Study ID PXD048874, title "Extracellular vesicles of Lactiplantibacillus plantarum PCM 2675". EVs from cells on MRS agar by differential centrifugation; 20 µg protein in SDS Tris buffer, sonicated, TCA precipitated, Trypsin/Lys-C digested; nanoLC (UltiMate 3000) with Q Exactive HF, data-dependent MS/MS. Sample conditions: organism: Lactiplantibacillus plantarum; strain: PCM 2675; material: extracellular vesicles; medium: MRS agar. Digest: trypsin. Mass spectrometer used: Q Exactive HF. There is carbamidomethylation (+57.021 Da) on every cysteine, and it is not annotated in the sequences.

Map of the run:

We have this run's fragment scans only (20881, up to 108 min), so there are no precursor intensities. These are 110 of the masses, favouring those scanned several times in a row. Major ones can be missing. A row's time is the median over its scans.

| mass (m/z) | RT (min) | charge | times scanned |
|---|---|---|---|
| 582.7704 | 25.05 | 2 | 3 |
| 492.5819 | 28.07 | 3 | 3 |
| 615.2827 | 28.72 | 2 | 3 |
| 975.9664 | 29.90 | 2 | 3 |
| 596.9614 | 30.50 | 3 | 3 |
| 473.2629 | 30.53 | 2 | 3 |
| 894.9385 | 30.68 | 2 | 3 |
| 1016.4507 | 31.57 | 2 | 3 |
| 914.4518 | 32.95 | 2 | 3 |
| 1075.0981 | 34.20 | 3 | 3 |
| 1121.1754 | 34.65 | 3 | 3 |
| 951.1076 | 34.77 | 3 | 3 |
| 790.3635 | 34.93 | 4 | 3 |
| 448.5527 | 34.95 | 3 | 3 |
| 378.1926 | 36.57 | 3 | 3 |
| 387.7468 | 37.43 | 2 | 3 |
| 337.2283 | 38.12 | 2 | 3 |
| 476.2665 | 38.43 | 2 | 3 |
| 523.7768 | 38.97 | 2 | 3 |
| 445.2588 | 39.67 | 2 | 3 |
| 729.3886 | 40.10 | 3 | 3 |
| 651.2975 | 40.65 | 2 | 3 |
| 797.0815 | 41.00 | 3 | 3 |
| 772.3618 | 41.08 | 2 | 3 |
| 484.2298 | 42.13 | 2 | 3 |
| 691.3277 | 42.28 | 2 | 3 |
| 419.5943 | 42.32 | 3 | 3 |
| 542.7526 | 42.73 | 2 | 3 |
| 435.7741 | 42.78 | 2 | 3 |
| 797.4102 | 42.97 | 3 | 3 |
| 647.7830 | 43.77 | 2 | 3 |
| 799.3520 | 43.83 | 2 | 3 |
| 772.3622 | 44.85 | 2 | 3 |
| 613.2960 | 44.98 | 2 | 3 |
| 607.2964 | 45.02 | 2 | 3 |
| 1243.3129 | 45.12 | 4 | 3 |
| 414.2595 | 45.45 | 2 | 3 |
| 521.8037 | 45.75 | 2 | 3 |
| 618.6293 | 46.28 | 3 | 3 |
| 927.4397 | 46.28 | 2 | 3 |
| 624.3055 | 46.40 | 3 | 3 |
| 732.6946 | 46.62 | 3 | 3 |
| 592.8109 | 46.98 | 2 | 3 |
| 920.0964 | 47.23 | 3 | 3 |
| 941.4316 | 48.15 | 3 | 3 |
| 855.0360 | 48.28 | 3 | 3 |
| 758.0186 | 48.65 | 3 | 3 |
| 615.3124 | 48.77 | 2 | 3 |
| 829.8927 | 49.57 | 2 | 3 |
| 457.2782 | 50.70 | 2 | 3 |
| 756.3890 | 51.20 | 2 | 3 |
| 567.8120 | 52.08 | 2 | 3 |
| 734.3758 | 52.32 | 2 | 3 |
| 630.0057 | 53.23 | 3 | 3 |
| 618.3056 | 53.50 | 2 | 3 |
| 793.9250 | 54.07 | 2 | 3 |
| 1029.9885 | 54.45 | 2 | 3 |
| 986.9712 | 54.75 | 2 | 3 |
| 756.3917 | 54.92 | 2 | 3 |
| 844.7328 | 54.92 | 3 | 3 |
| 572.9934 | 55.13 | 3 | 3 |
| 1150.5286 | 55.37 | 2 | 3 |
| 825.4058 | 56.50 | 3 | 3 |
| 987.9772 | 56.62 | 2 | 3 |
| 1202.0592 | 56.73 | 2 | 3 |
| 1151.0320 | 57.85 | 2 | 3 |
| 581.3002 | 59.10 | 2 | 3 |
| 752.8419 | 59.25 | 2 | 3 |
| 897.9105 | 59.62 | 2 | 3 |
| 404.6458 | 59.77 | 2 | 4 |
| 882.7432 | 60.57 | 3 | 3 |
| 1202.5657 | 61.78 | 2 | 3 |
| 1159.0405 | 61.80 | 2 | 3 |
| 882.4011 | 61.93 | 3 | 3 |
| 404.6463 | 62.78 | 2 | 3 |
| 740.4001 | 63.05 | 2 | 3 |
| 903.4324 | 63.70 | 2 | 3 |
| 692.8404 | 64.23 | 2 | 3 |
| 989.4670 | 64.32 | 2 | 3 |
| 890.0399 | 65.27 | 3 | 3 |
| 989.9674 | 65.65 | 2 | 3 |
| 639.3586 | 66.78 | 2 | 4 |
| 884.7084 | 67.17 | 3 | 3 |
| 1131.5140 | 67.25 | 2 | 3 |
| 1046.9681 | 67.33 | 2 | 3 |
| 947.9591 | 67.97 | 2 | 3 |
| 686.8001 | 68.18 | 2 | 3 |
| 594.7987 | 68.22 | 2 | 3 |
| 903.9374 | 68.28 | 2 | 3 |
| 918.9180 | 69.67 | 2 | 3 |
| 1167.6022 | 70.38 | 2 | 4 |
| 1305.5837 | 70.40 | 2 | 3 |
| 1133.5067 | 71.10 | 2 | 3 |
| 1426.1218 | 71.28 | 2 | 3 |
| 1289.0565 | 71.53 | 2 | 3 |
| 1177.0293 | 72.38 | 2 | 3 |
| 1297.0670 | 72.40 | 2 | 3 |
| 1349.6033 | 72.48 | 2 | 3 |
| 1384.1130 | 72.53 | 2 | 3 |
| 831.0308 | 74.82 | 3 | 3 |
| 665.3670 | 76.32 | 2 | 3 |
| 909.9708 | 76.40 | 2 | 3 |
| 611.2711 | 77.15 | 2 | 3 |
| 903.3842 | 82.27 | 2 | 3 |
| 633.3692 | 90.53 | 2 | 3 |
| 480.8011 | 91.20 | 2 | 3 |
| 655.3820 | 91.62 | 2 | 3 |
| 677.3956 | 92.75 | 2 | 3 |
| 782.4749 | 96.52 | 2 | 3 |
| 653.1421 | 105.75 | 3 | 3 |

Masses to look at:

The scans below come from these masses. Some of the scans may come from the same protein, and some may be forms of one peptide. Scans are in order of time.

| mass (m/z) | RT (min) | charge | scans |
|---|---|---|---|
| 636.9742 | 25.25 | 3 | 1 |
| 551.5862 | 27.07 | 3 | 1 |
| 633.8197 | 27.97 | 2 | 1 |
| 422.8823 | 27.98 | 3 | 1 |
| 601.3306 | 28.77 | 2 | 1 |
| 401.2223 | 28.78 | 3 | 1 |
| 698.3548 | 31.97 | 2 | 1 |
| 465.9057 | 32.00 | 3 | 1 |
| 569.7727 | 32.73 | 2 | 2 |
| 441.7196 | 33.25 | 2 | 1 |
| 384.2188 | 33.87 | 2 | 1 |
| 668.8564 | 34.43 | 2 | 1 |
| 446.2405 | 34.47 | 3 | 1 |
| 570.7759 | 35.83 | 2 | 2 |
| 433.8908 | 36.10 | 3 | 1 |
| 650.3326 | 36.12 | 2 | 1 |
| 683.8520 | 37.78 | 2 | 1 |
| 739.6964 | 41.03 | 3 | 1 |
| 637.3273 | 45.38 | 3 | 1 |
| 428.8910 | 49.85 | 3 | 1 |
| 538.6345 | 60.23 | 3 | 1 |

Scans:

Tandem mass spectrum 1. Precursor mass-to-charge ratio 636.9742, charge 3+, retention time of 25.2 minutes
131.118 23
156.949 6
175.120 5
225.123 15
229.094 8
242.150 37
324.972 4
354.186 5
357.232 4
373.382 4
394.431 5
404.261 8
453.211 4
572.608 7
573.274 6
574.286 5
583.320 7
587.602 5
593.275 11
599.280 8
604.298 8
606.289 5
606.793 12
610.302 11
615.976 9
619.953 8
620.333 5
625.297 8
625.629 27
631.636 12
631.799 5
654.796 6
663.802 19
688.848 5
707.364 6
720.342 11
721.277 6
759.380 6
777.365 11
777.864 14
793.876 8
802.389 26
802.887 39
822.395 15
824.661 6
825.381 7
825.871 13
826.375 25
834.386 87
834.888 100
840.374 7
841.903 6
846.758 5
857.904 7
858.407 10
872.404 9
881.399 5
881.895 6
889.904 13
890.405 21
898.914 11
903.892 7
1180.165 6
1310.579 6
What each peak is:
m/z 175.120: y1
m/z 404.261: y3
m/z 620.333: y5
m/z 707.364: y6
m/z 354.186: y6^2
m/z 822.395: y7
m/z 606.289: y10^2
m/z 663.802: y11^2
m/z 720.342: y12^2
m/z 777.365: y13^2
m/z 834.386: y14^2
m/z 599.280: y15^3
m/z 242.150: b2
m/z 583.320: b5
m/z 574.286: y10-64^2
m/z 631.799: y11-64^2
m/z 654.796: y11-18^2
m/z 802.389: y14-64^2
m/z 825.381: y14-18^2
m/z 825.871: y14-17^2
m/z 889.904: y15-17^2
m/z 225.123: b2-17
m/z 453.211: b4-17
m/z 777.864: y13^2 iso1
m/z 802.887: y14-64^2 iso1
m/z 826.375: y14-17^2 iso1
m/z 834.888: y14^2 iso1
m/z 890.405: y15-17^2 iso1
First choice: LQNNIDNM[+15.9949]KDSSEKTR
ID confidence: 0.99
Could also be: none close

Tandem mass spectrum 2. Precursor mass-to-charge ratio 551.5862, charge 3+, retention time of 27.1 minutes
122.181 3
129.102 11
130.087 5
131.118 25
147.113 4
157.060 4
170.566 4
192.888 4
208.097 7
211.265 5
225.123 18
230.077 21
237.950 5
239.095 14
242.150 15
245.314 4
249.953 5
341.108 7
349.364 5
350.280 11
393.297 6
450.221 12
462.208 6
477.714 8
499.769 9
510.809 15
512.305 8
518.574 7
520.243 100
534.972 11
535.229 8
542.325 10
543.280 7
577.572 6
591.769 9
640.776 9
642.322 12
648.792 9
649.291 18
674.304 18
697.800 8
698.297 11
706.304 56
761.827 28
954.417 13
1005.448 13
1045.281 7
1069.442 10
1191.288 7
What each peak is:
m/z 147.113: y1
m/z 450.221: y4
m/z 954.417: y8
m/z 477.714: y8^2
m/z 1069.442: y9
m/z 535.229: y9^2
m/z 591.769: y10^2
m/z 648.792: y11^2
m/z 706.304: y12^2
m/z 242.150: b2
m/z 129.102: y1-18
m/z 130.087: y1-17
m/z 1005.448: y9-64
m/z 674.304: y12-64^2
m/z 761.827: y13-17^2
m/z 225.123: b2-17
First choice: LQN[+0.9840]NIDNM[+15.9949]KDSSEK
ID confidence: 0.65
Could also be: LQNN[+0.9840]IDNM[+15.9949]KDSSEK (0.25)

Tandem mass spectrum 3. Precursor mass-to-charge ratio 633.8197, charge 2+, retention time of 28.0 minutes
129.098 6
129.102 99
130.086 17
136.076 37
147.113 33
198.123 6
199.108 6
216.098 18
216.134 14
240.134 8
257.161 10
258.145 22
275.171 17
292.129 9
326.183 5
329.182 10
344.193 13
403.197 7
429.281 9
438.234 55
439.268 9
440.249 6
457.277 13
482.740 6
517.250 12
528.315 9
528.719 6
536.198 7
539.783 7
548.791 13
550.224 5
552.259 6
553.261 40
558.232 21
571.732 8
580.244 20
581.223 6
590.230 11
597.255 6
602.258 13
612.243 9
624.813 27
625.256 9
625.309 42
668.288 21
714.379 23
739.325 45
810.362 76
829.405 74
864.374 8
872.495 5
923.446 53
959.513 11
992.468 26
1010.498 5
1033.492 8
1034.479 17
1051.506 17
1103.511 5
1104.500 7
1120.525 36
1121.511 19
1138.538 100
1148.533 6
What each peak is:
m/z 147.113: y1
m/z 275.171: y2
m/z 438.234: y3
m/z 553.261: y4
m/z 668.288: y5
m/z 739.325: y6
m/z 810.362: y7
m/z 923.446: y8
m/z 1051.506: y9
m/z 1138.538: y10
m/z 216.134: b2
m/z 344.193: b3
m/z 457.277: b4
m/z 528.315: b5
m/z 714.379: b7
m/z 829.405: b8
m/z 992.468: b9
m/z 1120.525: b10
m/z 129.102: y1-18
m/z 130.086: y1-17
m/z 257.161: y2-18
m/z 258.145: y2-17
m/z 1033.492: y9-18
m/z 1034.479: y9-17
m/z 517.250: y9-18^2
m/z 1121.511: y10-17
m/z 198.123: b2-18
m/z 199.108: b2-17
m/z 326.183: b3-18
m/z 439.268: b4-18
m/z 440.249: b4-17
m/z 552.259: b10-17^2
m/z 429.281: a4
m/z 624.813: precursor-18^2
m/z 625.309: precursor-17^2
m/z 216.098: SQ internal
m/z 292.129: YQ internal
m/z 329.182: SQL internal
m/z 136.076: Imm-Y
First choice: KSQLAAN[+0.9840]DYQK
ID confidence: 0.99
Could also be: none close

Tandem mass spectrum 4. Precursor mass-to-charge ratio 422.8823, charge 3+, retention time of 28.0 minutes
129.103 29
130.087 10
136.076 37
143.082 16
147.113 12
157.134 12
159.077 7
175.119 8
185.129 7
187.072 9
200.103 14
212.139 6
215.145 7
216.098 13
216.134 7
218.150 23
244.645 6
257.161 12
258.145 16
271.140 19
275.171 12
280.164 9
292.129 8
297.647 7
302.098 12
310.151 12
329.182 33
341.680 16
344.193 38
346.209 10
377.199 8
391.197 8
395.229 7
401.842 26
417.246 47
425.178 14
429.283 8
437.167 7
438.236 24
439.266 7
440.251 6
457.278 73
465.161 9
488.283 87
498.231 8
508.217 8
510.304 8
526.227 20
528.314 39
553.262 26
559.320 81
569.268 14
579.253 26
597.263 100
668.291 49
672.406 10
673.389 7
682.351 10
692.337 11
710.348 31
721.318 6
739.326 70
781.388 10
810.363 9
The same neutral mass as scan 3, at another charge and at about the same time. Recurring here: that scan's b5, y1, y2, y3, y4, y5, y6 and y7.
What each peak is:
m/z 147.113: y1
m/z 275.171: y2
m/z 438.236: y3
m/z 553.262: y4
m/z 668.291: y5
m/z 739.326: y6
m/z 810.363: y7
m/z 216.134: b2
m/z 344.193: b3
m/z 457.278: b4
m/z 528.314: b5
m/z 129.103: y1-18
m/z 130.087: y1-17
m/z 257.161: y2-18
m/z 258.145: y2-17
m/z 721.318: y6-18
m/z 439.266: b4-18
m/z 440.251: b4-17
m/z 510.304: b5-18
m/z 429.283: a4
m/z 302.098: AN[+0.9840]D internal
m/z 329.182: SQL internal
m/z 465.161: AN[+0.9840]DY internal
m/z 136.076: Imm-Y
First choice: KSQLAAN[+0.9840]DYQK
ID confidence: 0.99
Could also be: none close

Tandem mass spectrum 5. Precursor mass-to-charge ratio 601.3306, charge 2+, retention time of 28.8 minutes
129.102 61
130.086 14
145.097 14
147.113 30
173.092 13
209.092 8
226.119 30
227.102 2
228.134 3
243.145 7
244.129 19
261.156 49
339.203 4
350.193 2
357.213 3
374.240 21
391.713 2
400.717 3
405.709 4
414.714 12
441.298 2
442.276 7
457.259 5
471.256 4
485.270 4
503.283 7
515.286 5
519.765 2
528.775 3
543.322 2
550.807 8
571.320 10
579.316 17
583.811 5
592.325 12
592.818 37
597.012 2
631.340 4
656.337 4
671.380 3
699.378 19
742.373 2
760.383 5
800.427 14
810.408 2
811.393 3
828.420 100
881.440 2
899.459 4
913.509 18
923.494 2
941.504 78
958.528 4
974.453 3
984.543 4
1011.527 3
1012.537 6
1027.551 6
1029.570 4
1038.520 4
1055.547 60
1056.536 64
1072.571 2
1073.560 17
What each peak is:
m/z 147.113: y1
m/z 261.156: y2
m/z 374.240: y3
m/z 503.283: y4
m/z 631.340: y5
m/z 760.383: y6
m/z 1029.570: y8
m/z 515.286: y8^2
m/z 550.807: y9^2
m/z 173.092: b2
m/z 442.276: b4
m/z 571.320: b5
m/z 699.378: b6
m/z 350.193: b6^2
m/z 828.420: b7
m/z 414.714: b7^2
m/z 941.504: b8
m/z 471.256: b8^2
m/z 1055.547: b9
m/z 129.102: y1-18
m/z 130.086: y1-17
m/z 243.145: y2-18
m/z 244.129: y2-17
m/z 357.213: y3-17
m/z 485.270: y4-18
m/z 742.373: y6-18
m/z 899.459: y7-17
m/z 1012.537: y8-17
m/z 810.408: b7-18
m/z 811.393: b7-17
m/z 405.709: b7-18^2
m/z 923.494: b8-18
m/z 1038.520: b9-17
m/z 519.765: b9-17^2
m/z 145.097: a2
m/z 543.322: a5
m/z 671.380: a6
m/z 800.427: a7
m/z 913.509: a8
m/z 1027.551: a9
m/z 592.325: precursor-18^2
m/z 592.818: precursor-17^2
m/z 228.134: LN internal
First choice: TALREQELNK
ID confidence: 0.99
Could also be: none close

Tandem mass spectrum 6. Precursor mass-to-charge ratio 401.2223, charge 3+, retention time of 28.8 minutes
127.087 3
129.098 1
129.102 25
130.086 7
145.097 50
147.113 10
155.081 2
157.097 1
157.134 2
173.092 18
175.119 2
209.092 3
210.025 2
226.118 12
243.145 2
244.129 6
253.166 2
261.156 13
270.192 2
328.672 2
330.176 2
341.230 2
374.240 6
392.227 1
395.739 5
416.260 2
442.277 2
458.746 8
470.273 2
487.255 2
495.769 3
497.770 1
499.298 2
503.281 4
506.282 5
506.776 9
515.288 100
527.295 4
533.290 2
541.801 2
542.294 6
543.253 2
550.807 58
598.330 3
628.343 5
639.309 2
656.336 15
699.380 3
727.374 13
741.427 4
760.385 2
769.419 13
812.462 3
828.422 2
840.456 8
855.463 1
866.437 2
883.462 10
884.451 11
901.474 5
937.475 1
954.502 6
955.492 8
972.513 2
Same neutral mass as scan 5, in a different charge state and at about the same time. Shared peaks include that scan's b7, y1, y2, y3, y4, y6, y8^2 and y9^2.
What each peak is:
m/z 147.113: y1
m/z 261.156: y2
m/z 374.240: y3
m/z 503.281: y4
m/z 760.385: y6
m/z 458.746: y7^2
m/z 515.288: y8^2
m/z 550.807: y9^2
m/z 173.092: b2
m/z 442.277: b4
m/z 699.380: b6
m/z 828.422: b7
m/z 129.102: y1-18
m/z 130.086: y1-17
m/z 243.145: y2-18
m/z 244.129: y2-17
m/z 506.282: y8-18^2
m/z 506.776: y8-17^2
m/z 541.801: y9-18^2
m/z 542.294: y9-17^2
m/z 155.081: b2-18
m/z 145.097: a2
m/z 270.192: LR internal
m/z 341.230: ALR internal
m/z 470.273: ALRE internal
m/z 527.295: LREQ internal
m/z 543.253: REQE internal
First choice: TALREQELNK
ID confidence: 0.99
Could also be: none close

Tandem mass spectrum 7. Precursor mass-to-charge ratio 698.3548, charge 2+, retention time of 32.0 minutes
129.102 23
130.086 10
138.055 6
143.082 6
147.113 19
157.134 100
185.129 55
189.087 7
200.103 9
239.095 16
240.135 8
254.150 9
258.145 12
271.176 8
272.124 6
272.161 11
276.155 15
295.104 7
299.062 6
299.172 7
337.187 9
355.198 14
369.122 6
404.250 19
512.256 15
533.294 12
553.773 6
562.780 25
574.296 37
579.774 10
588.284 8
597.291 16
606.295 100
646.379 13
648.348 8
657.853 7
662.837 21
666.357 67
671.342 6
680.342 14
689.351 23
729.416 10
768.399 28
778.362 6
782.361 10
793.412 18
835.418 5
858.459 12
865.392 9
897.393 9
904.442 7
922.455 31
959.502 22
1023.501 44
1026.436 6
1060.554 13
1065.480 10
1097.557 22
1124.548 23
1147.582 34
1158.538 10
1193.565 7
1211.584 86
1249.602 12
What each peak is:
m/z 147.113: y1
m/z 276.155: y2
m/z 404.250: y3
m/z 533.294: y4
m/z 646.379: y5
m/z 793.412: y6
m/z 922.455: y7
m/z 1023.501: y8
m/z 512.256: y8^2
m/z 1124.548: y9
m/z 562.780: y9^2
m/z 1211.584: y10
m/z 606.295: y10^2
m/z 662.837: y11^2
m/z 185.129: b2
m/z 272.161: b3
m/z 1249.602: b11
m/z 129.102: y1-18
m/z 130.086: y1-17
m/z 258.145: y2-18
m/z 729.416: y6-64
m/z 858.459: y7-64
m/z 904.442: y7-18
m/z 959.502: y8-64
m/z 1060.554: y9-64
m/z 553.773: y9-18^2
m/z 1147.582: y10-64
m/z 1193.565: y10-18
m/z 574.296: y10-64^2
m/z 597.291: y10-18^2
m/z 254.150: b3-18
m/z 355.198: b4-18
m/z 157.134: a2
m/z 666.357: precursor-64^2
m/z 689.351: precursor-18^2
m/z 189.087: ST internal
First choice: ALSTTEM[+15.9949]LEKEK
ID confidence: 0.99
Could also be: none close

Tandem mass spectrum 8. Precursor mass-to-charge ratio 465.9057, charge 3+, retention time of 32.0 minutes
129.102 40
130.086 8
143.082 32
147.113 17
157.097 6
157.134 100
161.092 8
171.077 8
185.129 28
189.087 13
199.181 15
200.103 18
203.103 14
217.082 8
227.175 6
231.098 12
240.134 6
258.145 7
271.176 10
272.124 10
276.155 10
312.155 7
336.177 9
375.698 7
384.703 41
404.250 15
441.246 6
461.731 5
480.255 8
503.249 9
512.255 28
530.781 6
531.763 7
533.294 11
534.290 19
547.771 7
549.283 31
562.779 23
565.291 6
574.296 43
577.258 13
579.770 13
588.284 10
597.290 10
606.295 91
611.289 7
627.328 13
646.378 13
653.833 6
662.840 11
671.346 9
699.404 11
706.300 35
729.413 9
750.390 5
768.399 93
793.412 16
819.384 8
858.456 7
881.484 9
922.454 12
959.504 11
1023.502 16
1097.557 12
Same neutral mass as scan 7, in a different charge state and at about the same time. The peaks in common include that scan's y5, y6, y7, y8, y8^2, y9^2, y10^2 and y11^2.
What each peak is:
m/z 147.113: y1
m/z 276.155: y2
m/z 404.250: y3
m/z 533.294: y4
m/z 646.378: y5
m/z 793.412: y6
m/z 922.454: y7
m/z 461.731: y7^2
m/z 1023.502: y8
m/z 512.255: y8^2
m/z 562.779: y9^2
m/z 606.295: y10^2
m/z 662.840: y11^2
m/z 185.129: b2
m/z 129.102: y1-18
m/z 130.086: y1-17
m/z 258.145: y2-18
m/z 729.413: y6-64
m/z 858.456: y7-64
m/z 959.504: y8-64
m/z 480.255: y8-64^2
m/z 503.249: y8-18^2
m/z 530.781: y9-64^2
m/z 574.296: y10-64^2
m/z 597.290: y10-18^2
m/z 653.833: y11-18^2
m/z 157.134: a2
First choice: ALSTTEM[+15.9949]LEKEK
ID confidence: 0.99
Could also be: none close

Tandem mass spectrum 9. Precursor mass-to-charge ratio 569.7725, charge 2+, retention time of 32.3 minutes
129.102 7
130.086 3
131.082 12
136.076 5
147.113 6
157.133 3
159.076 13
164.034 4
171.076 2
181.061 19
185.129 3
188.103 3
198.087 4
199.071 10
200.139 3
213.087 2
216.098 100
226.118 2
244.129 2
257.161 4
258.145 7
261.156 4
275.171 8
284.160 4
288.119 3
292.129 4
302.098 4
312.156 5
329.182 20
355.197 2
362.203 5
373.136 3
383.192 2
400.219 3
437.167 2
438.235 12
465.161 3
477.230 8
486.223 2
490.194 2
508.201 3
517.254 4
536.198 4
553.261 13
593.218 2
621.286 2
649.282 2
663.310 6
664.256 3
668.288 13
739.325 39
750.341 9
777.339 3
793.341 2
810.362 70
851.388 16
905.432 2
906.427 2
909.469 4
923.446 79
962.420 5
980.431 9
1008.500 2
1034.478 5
Against scan 3, the neutral mass is about 128.09 Da lighter. Shared peaks include scan 3's y1, y2, y3, y4, y5, y6, y7 and y8. Moved by the same mass: scan 3's b3 to 216.098 (b2 here), b4 to 329.182 (b3 here), b5 to 400.219 (b4 here).
What each peak is:
m/z 147.113: y1
m/z 275.171: y2
m/z 438.235: y3
m/z 553.261: y4
m/z 668.288: y5
m/z 739.325: y6
m/z 810.362: y7
m/z 923.446: y8
m/z 216.098: b2
m/z 329.182: b3
m/z 400.219: b4
m/z 129.102: y1-18
m/z 130.086: y1-17
m/z 257.161: y2-18
m/z 258.145: y2-17
m/z 793.341: y7-17
m/z 905.432: y8-18
m/z 906.427: y8-17
m/z 1034.478: y9-17
m/z 517.254: y9-18^2
m/z 198.087: b2-18
m/z 199.071: b2-17
m/z 312.156: b3-17
m/z 383.192: b4-17
m/z 188.103: a2
m/z 157.133: LA-28 internal
m/z 185.129: LA internal
m/z 292.129: YQ internal
m/z 302.098: AN[+0.9840]D internal
m/z 373.136: AAN[+0.9840]D internal
m/z 465.161: AN[+0.9840]DY internal
m/z 136.076: Imm-Y
First choice: SQLAAN[+0.9840]DYQK
ID confidence: 0.99
Could also be: none close

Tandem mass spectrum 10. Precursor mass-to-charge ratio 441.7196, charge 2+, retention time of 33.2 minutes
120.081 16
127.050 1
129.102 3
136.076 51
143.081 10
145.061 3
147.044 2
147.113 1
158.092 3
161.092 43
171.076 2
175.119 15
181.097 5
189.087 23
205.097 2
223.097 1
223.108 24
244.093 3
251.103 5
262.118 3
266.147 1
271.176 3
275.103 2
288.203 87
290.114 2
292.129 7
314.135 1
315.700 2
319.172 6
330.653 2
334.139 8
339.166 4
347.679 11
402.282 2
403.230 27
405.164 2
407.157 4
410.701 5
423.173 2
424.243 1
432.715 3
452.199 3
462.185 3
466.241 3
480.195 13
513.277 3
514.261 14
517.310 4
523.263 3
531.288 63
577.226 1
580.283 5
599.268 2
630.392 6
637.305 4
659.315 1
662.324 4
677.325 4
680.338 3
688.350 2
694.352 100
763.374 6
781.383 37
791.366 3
What each peak is:
m/z 175.119: y1
m/z 288.203: y2
m/z 403.230: y3
m/z 531.288: y4
m/z 266.147: y4^2
m/z 694.352: y5
m/z 347.679: y5^2
m/z 781.383: y6
m/z 189.087: b2
m/z 158.092: y1-17
m/z 271.176: y2-17
m/z 513.277: y4-18
m/z 514.261: y4-17
m/z 677.325: y5-17
m/z 339.166: y5-17^2
m/z 763.374: y6-18
m/z 171.076: b2-18
m/z 334.139: b3-18
m/z 577.226: b5-18
m/z 161.092: a2
m/z 432.715: precursor-18^2
m/z 223.108: SY-28 internal
m/z 244.093: QD internal
m/z 251.103: SY internal
m/z 292.129: YQ internal
m/z 407.157: YQD internal
m/z 136.076: Imm-Y
First choice: TSYQDLR
ID confidence: 0.99
Could also be: none close
Probable co-eluting peptide: HGGGGGGFGGGGFGSR, charge 3, m/z 440.87; its peaks: y3 319.172, b6 423.173, y4 466.241, b7 480.195, y5 523.263, y6 580.283, y7 637.305

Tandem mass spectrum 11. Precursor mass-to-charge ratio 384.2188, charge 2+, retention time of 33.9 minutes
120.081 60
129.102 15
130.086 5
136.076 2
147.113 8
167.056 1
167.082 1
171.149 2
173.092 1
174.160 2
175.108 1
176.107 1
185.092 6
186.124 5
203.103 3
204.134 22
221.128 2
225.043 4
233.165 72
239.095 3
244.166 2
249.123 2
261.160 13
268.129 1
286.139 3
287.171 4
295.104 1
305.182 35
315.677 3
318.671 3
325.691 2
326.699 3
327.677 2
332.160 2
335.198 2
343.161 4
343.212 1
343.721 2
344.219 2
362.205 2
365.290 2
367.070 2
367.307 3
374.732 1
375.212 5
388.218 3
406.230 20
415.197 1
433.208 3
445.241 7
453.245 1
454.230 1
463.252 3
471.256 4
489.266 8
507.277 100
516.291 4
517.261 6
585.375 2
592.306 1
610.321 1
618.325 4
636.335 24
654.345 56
What each peak is:
m/z 147.113: y1
m/z 204.134: y2
m/z 305.182: y3
m/z 406.230: y4
m/z 507.277: y5
m/z 654.345: y6
m/z 327.677: y6^2
m/z 261.160: b2
m/z 362.205: b3
m/z 463.252: b4
m/z 129.102: y1-18
m/z 130.086: y1-17
m/z 186.124: y2-18
m/z 287.171: y3-18
m/z 388.218: y4-18
m/z 489.266: y5-18
m/z 636.335: y6-18
m/z 318.671: y6-18^2
m/z 445.241: b4-18
m/z 233.165: a2
m/z 375.212: precursor-18^2
m/z 175.108: TT-28 internal
m/z 185.092: TT-18 internal
m/z 203.103: TT internal
m/z 221.128: FT-28 internal
m/z 249.123: FT internal
m/z 120.081: Imm-F
First choice: LFTTTGK
ID confidence: 0.99
Could also be: none close

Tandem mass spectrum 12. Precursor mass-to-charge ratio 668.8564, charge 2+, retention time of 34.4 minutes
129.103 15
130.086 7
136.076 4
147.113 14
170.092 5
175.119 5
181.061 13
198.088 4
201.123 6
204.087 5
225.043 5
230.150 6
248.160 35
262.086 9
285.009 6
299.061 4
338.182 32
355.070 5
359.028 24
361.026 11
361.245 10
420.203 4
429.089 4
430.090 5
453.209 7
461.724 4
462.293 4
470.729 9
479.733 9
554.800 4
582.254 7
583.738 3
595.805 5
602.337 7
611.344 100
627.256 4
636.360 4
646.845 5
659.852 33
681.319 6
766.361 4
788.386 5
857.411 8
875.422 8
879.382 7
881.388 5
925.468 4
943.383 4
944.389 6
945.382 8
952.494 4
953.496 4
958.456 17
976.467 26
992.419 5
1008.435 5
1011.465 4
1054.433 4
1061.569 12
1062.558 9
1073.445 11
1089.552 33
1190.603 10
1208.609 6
What each peak is:
m/z 147.113: y1
m/z 248.160: y2
m/z 361.245: y3
m/z 462.293: y4
m/z 636.360: y6
m/z 952.494: y10
m/z 554.800: y11^2
m/z 611.344: y12^2
m/z 788.386: b8
m/z 875.422: b9
m/z 976.467: b10
m/z 1089.552: b11
m/z 1190.603: b12
m/z 595.805: b12^2
m/z 129.103: y1-18
m/z 130.086: y1-17
m/z 230.150: y2-18
m/z 602.337: y12-18^2
m/z 857.411: b9-18
m/z 958.456: b10-18
m/z 479.733: b10-18^2
m/z 201.123: a2
m/z 659.852: precursor-18^2
m/z 953.496: y10 iso1
First choice: DLRASASSSTLTK
ID confidence: 0.99
Could also be: none close

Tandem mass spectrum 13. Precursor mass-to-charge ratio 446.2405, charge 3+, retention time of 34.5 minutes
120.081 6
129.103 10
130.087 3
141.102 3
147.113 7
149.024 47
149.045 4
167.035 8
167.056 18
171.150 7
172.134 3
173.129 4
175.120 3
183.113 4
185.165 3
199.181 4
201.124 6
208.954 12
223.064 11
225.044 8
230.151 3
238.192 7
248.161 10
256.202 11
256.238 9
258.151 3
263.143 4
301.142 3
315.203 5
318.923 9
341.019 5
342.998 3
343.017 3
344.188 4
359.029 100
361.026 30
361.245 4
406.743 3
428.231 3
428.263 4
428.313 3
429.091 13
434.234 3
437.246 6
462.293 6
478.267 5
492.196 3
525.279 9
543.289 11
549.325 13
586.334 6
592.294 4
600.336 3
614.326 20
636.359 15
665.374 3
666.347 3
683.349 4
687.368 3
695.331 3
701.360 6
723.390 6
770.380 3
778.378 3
The same neutral mass as scan 12, in a different charge state and at about the same time. Recurring here: scan 12's y1, y2, y3, y4 and y6.
What each peak is:
m/z 147.113: y1
m/z 248.161: y2
m/z 361.245: y3
m/z 462.293: y4
m/z 549.325: y5
m/z 636.359: y6
m/z 723.390: y7
m/z 543.289: b5
m/z 614.326: b6
m/z 701.360: b7
m/z 129.103: y1-18
m/z 130.087: y1-17
m/z 230.151: y2-18
m/z 525.279: b5-18
m/z 263.143: b5-18^2
m/z 683.349: b7-18
m/z 770.380: b8-18
m/z 201.124: a2
m/z 586.334: a6
m/z 428.263: LRAS internal
First choice: DLRASASSSTLTK
ID confidence: 0.99
Could also be: none close

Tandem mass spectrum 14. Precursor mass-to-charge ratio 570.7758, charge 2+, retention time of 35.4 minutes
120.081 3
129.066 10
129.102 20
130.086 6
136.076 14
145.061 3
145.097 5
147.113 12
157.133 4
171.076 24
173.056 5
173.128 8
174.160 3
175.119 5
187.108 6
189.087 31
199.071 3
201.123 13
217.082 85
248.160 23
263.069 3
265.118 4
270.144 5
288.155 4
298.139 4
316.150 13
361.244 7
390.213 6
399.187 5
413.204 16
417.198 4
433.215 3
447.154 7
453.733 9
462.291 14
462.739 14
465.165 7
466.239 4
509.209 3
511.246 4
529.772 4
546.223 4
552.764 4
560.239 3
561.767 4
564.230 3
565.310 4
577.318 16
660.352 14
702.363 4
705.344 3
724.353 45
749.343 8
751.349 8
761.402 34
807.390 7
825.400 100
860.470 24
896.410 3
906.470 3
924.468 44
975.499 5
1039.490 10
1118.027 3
What each peak is:
m/z 147.113: y1
m/z 248.160: y2
m/z 361.244: y3
m/z 462.291: y4
m/z 577.318: y5
m/z 724.353: y6
m/z 825.400: y7
m/z 413.204: y7^2
m/z 924.468: y8
m/z 462.739: y8^2
m/z 1039.490: y9
m/z 217.082: b2
m/z 316.150: b3
m/z 417.198: b4
m/z 564.230: b5
m/z 129.102: y1-18
m/z 130.086: y1-17
m/z 660.352: y6-64
m/z 761.402: y7-64
m/z 807.390: y7-18
m/z 860.470: y8-64
m/z 453.733: y8-18^2
m/z 975.499: y9-64
m/z 511.246: y9-18^2
m/z 199.071: b2-18
m/z 298.139: b3-18
m/z 399.187: b4-18
m/z 546.223: b5-18
m/z 189.087: a2
m/z 288.155: a3
m/z 561.767: precursor-18^2
m/z 173.128: VT-28 internal
m/z 201.123: VT internal
m/z 263.069: M[+15.9949]D internal
m/z 465.165: TM[+15.9949]DT internal
First choice: TDVTM[+15.9949]DTITK
ID confidence: 0.99
Could also be: none close

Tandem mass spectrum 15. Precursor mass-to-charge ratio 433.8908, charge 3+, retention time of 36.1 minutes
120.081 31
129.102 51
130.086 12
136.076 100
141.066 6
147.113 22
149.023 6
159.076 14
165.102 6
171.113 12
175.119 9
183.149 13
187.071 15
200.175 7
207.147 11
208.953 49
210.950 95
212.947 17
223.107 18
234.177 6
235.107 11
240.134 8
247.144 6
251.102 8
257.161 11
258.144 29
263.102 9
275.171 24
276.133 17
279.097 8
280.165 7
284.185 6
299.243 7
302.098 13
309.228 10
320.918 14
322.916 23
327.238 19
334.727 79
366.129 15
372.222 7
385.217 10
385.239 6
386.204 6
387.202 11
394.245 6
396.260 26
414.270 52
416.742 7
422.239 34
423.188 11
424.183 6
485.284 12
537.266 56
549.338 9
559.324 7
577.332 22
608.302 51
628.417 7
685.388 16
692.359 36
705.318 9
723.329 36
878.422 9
What each peak is:
m/z 147.113: y1
m/z 275.171: y2
m/z 422.239: y3
m/z 537.266: y4
m/z 608.302: y5
m/z 723.329: y6
m/z 327.238: b3
m/z 414.270: b4
m/z 577.332: b5
m/z 692.359: b6
m/z 878.422: b8
m/z 129.102: y1-18
m/z 130.086: y1-17
m/z 257.161: y2-18
m/z 258.144: y2-17
m/z 705.318: y6-18
m/z 309.228: b3-18
m/z 396.260: b4-18
m/z 559.324: b5-18
m/z 280.165: b5-18^2
m/z 200.175: a2
m/z 299.243: a3
m/z 549.338: a5
m/z 159.076: DA-28 internal
m/z 187.071: DA internal
m/z 223.107: SY-28 internal
m/z 235.107: DF-28 internal
m/z 251.102: SY internal
m/z 263.102: DF internal
m/z 276.133: FQ internal
m/z 279.097: YD internal
m/z 302.098: DAD internal
m/z 366.129: SYD internal
m/z 120.081: Imm-F
m/z 136.076: Imm-Y
First choice: KVVSYDADFQK
ID confidence: 0.99
Could also be: none close

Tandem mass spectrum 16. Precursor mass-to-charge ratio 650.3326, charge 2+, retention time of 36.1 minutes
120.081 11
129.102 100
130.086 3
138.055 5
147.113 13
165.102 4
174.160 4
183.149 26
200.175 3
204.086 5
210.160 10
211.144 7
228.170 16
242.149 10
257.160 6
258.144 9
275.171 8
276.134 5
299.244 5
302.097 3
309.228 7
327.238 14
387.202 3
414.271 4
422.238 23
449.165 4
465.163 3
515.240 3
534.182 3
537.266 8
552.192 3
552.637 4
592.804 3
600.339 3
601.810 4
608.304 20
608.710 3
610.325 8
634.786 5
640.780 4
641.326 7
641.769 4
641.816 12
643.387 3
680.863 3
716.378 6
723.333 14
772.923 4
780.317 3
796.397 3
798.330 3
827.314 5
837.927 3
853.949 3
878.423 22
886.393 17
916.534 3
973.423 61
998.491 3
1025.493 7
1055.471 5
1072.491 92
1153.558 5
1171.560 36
Same neutral mass as scan 15, in a different charge state and at about the same time. Recurring here: that scan's b4, b8, y1, y2, y3, y4, y5 and y6.
What each peak is:
m/z 147.113: y1
m/z 275.171: y2
m/z 422.238: y3
m/z 537.266: y4
m/z 608.304: y5
m/z 723.333: y6
m/z 886.393: y7
m/z 973.423: y8
m/z 1072.491: y9
m/z 1171.560: y10
m/z 228.170: b2
m/z 327.238: b3
m/z 414.271: b4
m/z 878.423: b8
m/z 1025.493: b9
m/z 1153.558: b10
m/z 129.102: y1-18
m/z 130.086: y1-17
m/z 257.160: y2-18
m/z 258.144: y2-17
m/z 1055.471: y9-17
m/z 210.160: b2-18
m/z 211.144: b2-17
m/z 309.228: b3-18
m/z 200.175: a2
m/z 299.244: a3
m/z 641.326: precursor-18^2
m/z 641.816: precursor-17^2
m/z 276.134: FQ internal
m/z 302.097: DAD internal
m/z 449.165: DADF internal
m/z 465.163: YDAD internal
m/z 120.081: Imm-F
First choice: KVVSYDADFQK
ID confidence: 0.99
Could also be: none close

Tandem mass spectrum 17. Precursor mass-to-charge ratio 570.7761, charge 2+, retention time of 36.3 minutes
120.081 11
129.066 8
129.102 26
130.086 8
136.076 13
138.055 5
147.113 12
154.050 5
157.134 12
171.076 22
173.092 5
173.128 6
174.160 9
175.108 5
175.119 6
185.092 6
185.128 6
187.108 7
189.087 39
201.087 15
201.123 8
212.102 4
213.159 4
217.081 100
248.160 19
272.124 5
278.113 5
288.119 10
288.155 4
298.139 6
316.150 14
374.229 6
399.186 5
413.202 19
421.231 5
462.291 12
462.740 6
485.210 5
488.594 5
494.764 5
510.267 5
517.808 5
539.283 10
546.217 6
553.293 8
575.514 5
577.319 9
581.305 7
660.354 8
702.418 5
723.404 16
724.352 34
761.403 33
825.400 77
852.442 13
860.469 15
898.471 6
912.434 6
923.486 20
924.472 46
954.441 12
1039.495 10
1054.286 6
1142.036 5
The same precursor as scan 14. Recurring here: that scan's y4, y5, y6, y7, y7^2, y8, y8^2 and y9.
What each peak is:
m/z 147.113: y1
m/z 248.160: y2
m/z 462.291: y4
m/z 577.319: y5
m/z 724.352: y6
m/z 825.400: y7
m/z 413.202: y7^2
m/z 924.472: y8
m/z 462.740: y8^2
m/z 1039.495: y9
m/z 217.081: b2
m/z 316.150: b3
m/z 129.102: y1-18
m/z 130.086: y1-17
m/z 660.354: y6-64
m/z 761.403: y7-64
m/z 860.469: y8-64
m/z 298.139: b3-18
m/z 399.186: b4-18
m/z 546.217: b5-18
m/z 189.087: a2
m/z 288.155: a3
m/z 173.128: VT-28 internal
m/z 201.123: VT internal
First choice: TDVTM[+15.9949]DTITK
ID confidence: 0.99
Could also be: none close

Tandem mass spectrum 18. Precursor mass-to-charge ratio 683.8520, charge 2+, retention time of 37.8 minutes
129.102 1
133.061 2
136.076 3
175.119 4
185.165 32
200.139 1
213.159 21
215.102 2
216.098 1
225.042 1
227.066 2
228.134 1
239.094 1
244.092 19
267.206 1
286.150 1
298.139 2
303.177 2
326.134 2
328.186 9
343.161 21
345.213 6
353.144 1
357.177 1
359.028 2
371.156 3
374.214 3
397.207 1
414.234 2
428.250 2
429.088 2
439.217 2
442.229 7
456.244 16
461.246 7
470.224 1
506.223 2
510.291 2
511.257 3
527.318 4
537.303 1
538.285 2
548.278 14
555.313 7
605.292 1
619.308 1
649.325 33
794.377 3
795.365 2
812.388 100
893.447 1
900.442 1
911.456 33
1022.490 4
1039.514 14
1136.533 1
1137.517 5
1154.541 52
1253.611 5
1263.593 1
What each peak is:
m/z 175.119: y1
m/z 303.177: y2
m/z 374.214: y3
m/z 461.246: y4
m/z 548.278: y5
m/z 649.325: y6
m/z 812.388: y7
m/z 911.456: y8
m/z 1039.514: y9
m/z 1154.541: y10
m/z 1253.611: y11
m/z 213.159: b2
m/z 328.186: b3
m/z 456.244: b4
m/z 555.313: b5
m/z 286.150: y2-17
m/z 794.377: y7-18
m/z 795.365: y7-17
m/z 893.447: y8-18
m/z 1022.490: y9-17
m/z 511.257: y9-18^2
m/z 1136.533: y10-18
m/z 1137.517: y10-17
m/z 439.217: b4-17
m/z 537.303: b5-18
m/z 538.285: b5-17
m/z 185.165: a2
m/z 428.250: a4
m/z 527.318: a5
m/z 200.139: QV-28 internal
m/z 215.102: VD internal
m/z 216.098: DQ-28 internal
m/z 228.134: QV internal
m/z 244.092: DQ internal
m/z 343.161: VDQ internal
m/z 442.229: VDQV internal
m/z 506.223: DQVY internal
m/z 136.076: Imm-Y
First choice: IVDQVYTSSAQR
ID confidence: 0.99
Could also be: none close

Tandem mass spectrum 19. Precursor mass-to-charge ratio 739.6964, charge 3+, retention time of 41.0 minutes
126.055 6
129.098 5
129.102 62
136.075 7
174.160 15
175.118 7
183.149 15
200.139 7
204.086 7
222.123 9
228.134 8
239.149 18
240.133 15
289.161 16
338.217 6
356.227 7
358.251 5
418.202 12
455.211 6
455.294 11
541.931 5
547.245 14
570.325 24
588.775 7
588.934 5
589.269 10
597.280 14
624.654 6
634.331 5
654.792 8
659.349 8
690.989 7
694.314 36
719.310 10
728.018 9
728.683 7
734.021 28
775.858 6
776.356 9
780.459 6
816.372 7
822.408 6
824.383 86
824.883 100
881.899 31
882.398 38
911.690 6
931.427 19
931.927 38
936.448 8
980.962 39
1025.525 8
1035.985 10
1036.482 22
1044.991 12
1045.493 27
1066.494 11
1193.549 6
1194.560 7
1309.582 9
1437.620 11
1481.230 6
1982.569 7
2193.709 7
What each peak is:
m/z 175.118: y1
m/z 289.161: y2
m/z 418.202: y3
m/z 547.245: y4
m/z 694.314: y5
m/z 822.408: y6
m/z 936.448: y7
m/z 1193.549: y9
m/z 597.280: y9^2
m/z 654.792: y10^2
m/z 1437.620: y11
m/z 719.310: y11^2
m/z 775.858: y12^2
m/z 824.383: y13^2
m/z 881.899: y14^2
m/z 931.427: y15^2
m/z 980.962: y16^2
m/z 1044.991: y17^2
m/z 356.227: b3
m/z 455.294: b4
m/z 570.325: b5
m/z 780.459: b7
m/z 1035.985: y17-18^2
m/z 1036.482: y17-17^2
m/z 239.149: b2-18
m/z 240.133: b2-17
m/z 338.217: b3-18
m/z 734.021: precursor-17^3
m/z 200.139: QV-28 internal
m/z 228.134: QV internal
m/z 455.211: DPIE internal
m/z 776.356: y12^2 iso1
m/z 824.883: y13^2 iso1
m/z 882.398: y14^2 iso1
m/z 931.927: y15^2 iso1
m/z 1045.493: y17^2 iso1
m/z 1194.560: y9 iso1
First choice: KQVVDPIEDQENKFEENR
ID confidence: 0.99
Could also be: none close

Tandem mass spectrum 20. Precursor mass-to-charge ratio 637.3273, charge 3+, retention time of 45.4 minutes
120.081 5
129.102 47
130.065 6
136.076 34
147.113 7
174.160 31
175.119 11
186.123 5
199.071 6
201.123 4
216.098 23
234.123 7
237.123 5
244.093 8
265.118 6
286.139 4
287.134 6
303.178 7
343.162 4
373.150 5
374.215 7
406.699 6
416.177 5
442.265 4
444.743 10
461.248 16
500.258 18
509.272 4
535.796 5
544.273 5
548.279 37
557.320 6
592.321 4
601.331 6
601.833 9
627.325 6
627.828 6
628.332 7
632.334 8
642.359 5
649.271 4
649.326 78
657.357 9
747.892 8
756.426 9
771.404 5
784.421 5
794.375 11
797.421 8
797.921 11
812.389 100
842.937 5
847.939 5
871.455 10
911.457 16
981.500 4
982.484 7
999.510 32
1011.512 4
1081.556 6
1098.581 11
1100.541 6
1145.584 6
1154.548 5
Compared with scan 18, the neutral mass is about 543.27 Da heavier. The peaks in common include that scan's y2, y3, y4, y5, y6, y7, y8 and y10. Moved by the same mass: scan 18's b2 to 756.426 (b7 here), b3 to 871.455 (b8 here), b4 to 999.510 (b9 here), b5 to 1098.581 (b10 here).
What each peak is:
m/z 175.119: y1
m/z 303.178: y2
m/z 374.215: y3
m/z 461.248: y4
m/z 548.279: y5
m/z 649.326: y6
m/z 812.389: y7
m/z 406.699: y7^2
m/z 911.457: y8
m/z 1154.548: y10
m/z 747.892: y13^2
m/z 847.939: y15^2
m/z 216.098: b2
m/z 287.134: b3
m/z 416.177: b4
m/z 544.273: b5
m/z 657.357: b6
m/z 756.426: b7
m/z 871.455: b8
m/z 999.510: b9
m/z 500.258: b9^2
m/z 1098.581: b10
m/z 794.375: y7-18
m/z 199.071: b2-17
m/z 981.500: b9-18
m/z 982.484: b9-17
m/z 1081.556: b10-17
m/z 237.123: YT-28 internal
m/z 244.093: DQ internal
m/z 265.118: YT internal
m/z 343.162: VDQ internal
m/z 442.265: AEKI internal
m/z 136.076: Imm-Y
First choice: TNAEKIVDQVYTSSAQR
ID confidence: 0.99
Could also be: none close

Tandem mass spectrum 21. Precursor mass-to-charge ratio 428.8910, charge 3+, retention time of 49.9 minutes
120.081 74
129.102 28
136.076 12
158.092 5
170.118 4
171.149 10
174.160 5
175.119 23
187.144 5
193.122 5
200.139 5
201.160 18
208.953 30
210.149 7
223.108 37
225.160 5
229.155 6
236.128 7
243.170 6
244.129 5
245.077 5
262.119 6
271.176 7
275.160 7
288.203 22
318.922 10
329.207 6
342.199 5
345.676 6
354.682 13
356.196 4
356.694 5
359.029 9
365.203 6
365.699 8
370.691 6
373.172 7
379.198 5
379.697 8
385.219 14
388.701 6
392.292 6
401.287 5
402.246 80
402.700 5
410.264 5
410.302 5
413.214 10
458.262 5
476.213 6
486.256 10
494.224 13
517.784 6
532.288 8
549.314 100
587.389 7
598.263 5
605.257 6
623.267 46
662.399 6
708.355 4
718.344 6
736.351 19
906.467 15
What each peak is:
m/z 175.119: y1
m/z 288.203: y2
m/z 402.246: y3
m/z 549.314: y4
m/z 275.160: y4^2
m/z 662.399: y5
m/z 906.467: y7
m/z 517.784: y8^2
m/z 379.198: b3
m/z 494.224: b4
m/z 623.267: b5
m/z 736.351: b6
m/z 158.092: y1-17
m/z 271.176: y2-17
m/z 385.219: y3-17
m/z 532.288: y4-17
m/z 476.213: b4-18
m/z 605.257: b5-18
m/z 718.344: b6-18
m/z 223.108: a2
m/z 708.355: a6
m/z 244.129: KD internal
m/z 245.077: DE internal
m/z 262.119: FN internal
m/z 373.172: KDE internal
m/z 486.256: KDEL internal
m/z 120.081: Imm-F
m/z 136.076: Imm-Y
First choice: SYKDELFNLR
ID confidence: 0.99
Could also be: none close

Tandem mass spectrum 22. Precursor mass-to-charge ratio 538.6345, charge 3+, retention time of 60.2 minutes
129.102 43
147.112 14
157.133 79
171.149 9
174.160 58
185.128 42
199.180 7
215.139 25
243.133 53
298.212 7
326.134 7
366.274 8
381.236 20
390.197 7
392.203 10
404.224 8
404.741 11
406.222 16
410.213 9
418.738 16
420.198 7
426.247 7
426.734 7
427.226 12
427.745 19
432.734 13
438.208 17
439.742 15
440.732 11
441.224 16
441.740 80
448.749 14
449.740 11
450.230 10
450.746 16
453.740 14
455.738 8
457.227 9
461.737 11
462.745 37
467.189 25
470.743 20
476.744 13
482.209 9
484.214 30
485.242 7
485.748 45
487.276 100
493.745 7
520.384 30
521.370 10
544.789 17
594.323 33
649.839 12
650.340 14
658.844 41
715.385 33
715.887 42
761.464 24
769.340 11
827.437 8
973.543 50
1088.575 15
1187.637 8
What each peak is:
m/z 147.112: y1
m/z 761.464: y6
m/z 381.236: y6^2
m/z 973.543: y8
m/z 487.276: y8^2
m/z 1088.575: y9
m/z 544.789: y9^2
m/z 1187.637: y10
m/z 594.323: y10^2
m/z 658.844: y11^2
m/z 715.385: y12^2
m/z 185.128: b2
m/z 298.212: b3
m/z 129.102: y1-18
m/z 649.839: y11-18^2
m/z 157.133: a2
m/z 457.227: LEVD internal
m/z 650.340: y11-18^2 iso1
m/z 715.887: y12^2 iso1
First choice: ALLEVDPDFRTPLK
ID confidence: 0.99
Could also be: none close

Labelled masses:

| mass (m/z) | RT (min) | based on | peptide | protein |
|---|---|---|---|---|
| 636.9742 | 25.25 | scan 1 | LQNNIDNM[+15.9949]KDSSEKTR | Serine-rich adhesin for platelets (A0AAX1KBG8) |
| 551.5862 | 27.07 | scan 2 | LQN[+0.9840]NIDNM[+15.9949]KDSSEK (uncertain) | Serine-rich adhesin for platelets (A0AAX1KBG8) |
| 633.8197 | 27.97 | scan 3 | KSQLAAN[+0.9840]DYQK | Serine-rich adhesin for platelets (A0AAX1KBG8) |
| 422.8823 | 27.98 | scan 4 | KSQLAAN[+0.9840]DYQK | Serine-rich adhesin for platelets (A0AAX1KBG8) |
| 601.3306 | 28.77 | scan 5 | TALREQELNK | rpmC |
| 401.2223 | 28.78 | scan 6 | TALREQELNK | rpmC |
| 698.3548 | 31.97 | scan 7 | ALSTTEM[+15.9949]LEKEK | rpmC |
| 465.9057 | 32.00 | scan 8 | ALSTTEM[+15.9949]LEKEK | rpmC |
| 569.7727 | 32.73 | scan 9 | SQLAAN[+0.9840]DYQK | Serine-rich adhesin for platelets (A0AAX1KBG8) |
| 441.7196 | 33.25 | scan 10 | TSYQDLR | Serine-rich adhesin for platelets (A0AAX1KBG8) |
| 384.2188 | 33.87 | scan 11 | LFTTTGK | Serine-rich adhesin for platelets (A0AAX1KBG8) |
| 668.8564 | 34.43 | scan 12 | DLRASASSSTLTK | Serine-rich adhesin for platelets (A0AAX1KBG8) |
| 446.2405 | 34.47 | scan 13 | DLRASASSSTLTK | Serine-rich adhesin for platelets (A0AAX1KBG8) |
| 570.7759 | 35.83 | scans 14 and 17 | TDVTM[+15.9949]DTITK | Serine-rich adhesin for platelets (A0AAX1KBG8) |
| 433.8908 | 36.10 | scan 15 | KVVSYDADFQK | Serine-rich adhesin for platelets (A0AAX1KBG8) |
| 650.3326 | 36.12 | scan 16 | KVVSYDADFQK | Serine-rich adhesin for platelets (A0AAX1KBG8) |
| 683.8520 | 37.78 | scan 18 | IVDQVYTSSAQR | Serine-rich adhesin for platelets (A0AAX1KBG8) |
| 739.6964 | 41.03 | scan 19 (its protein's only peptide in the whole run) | KQVVDPIEDQENKFEENR | DUF3042 domain-containing protein (A0A241RLK6) (rests on one peptide) |
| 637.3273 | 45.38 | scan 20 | TNAEKIVDQVYTSSAQR | Serine-rich adhesin for platelets (A0AAX1KBG8) |
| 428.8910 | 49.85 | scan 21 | SYKDELFNLR | rpmC |
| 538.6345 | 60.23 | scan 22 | ALLEVDPDFRTPLK | rpsI |

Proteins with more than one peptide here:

- Scans 1, 2, 3, 4, 9, 10, 11, 12, 13, 14, 15, 16, 17, 18 and 20: 11 peptides of Serine-rich adhesin for platelets (JH395_03630, A0AAX1KBG8, Lactiplantibacillus plantarum). These scans cover residues 437-482, 498-504, 512-521, 545-551, 555-565 and 595-605 of its 717 residues.
- Scans 5, 6, 7, 8 and 21: 3 peptides of Large ribosomal subunit protein uL29 (rpmC, Q88XX8, Lactiplantibacillus plantarum). These scans cover residues 8-29 and 55-64 of its 64 residues.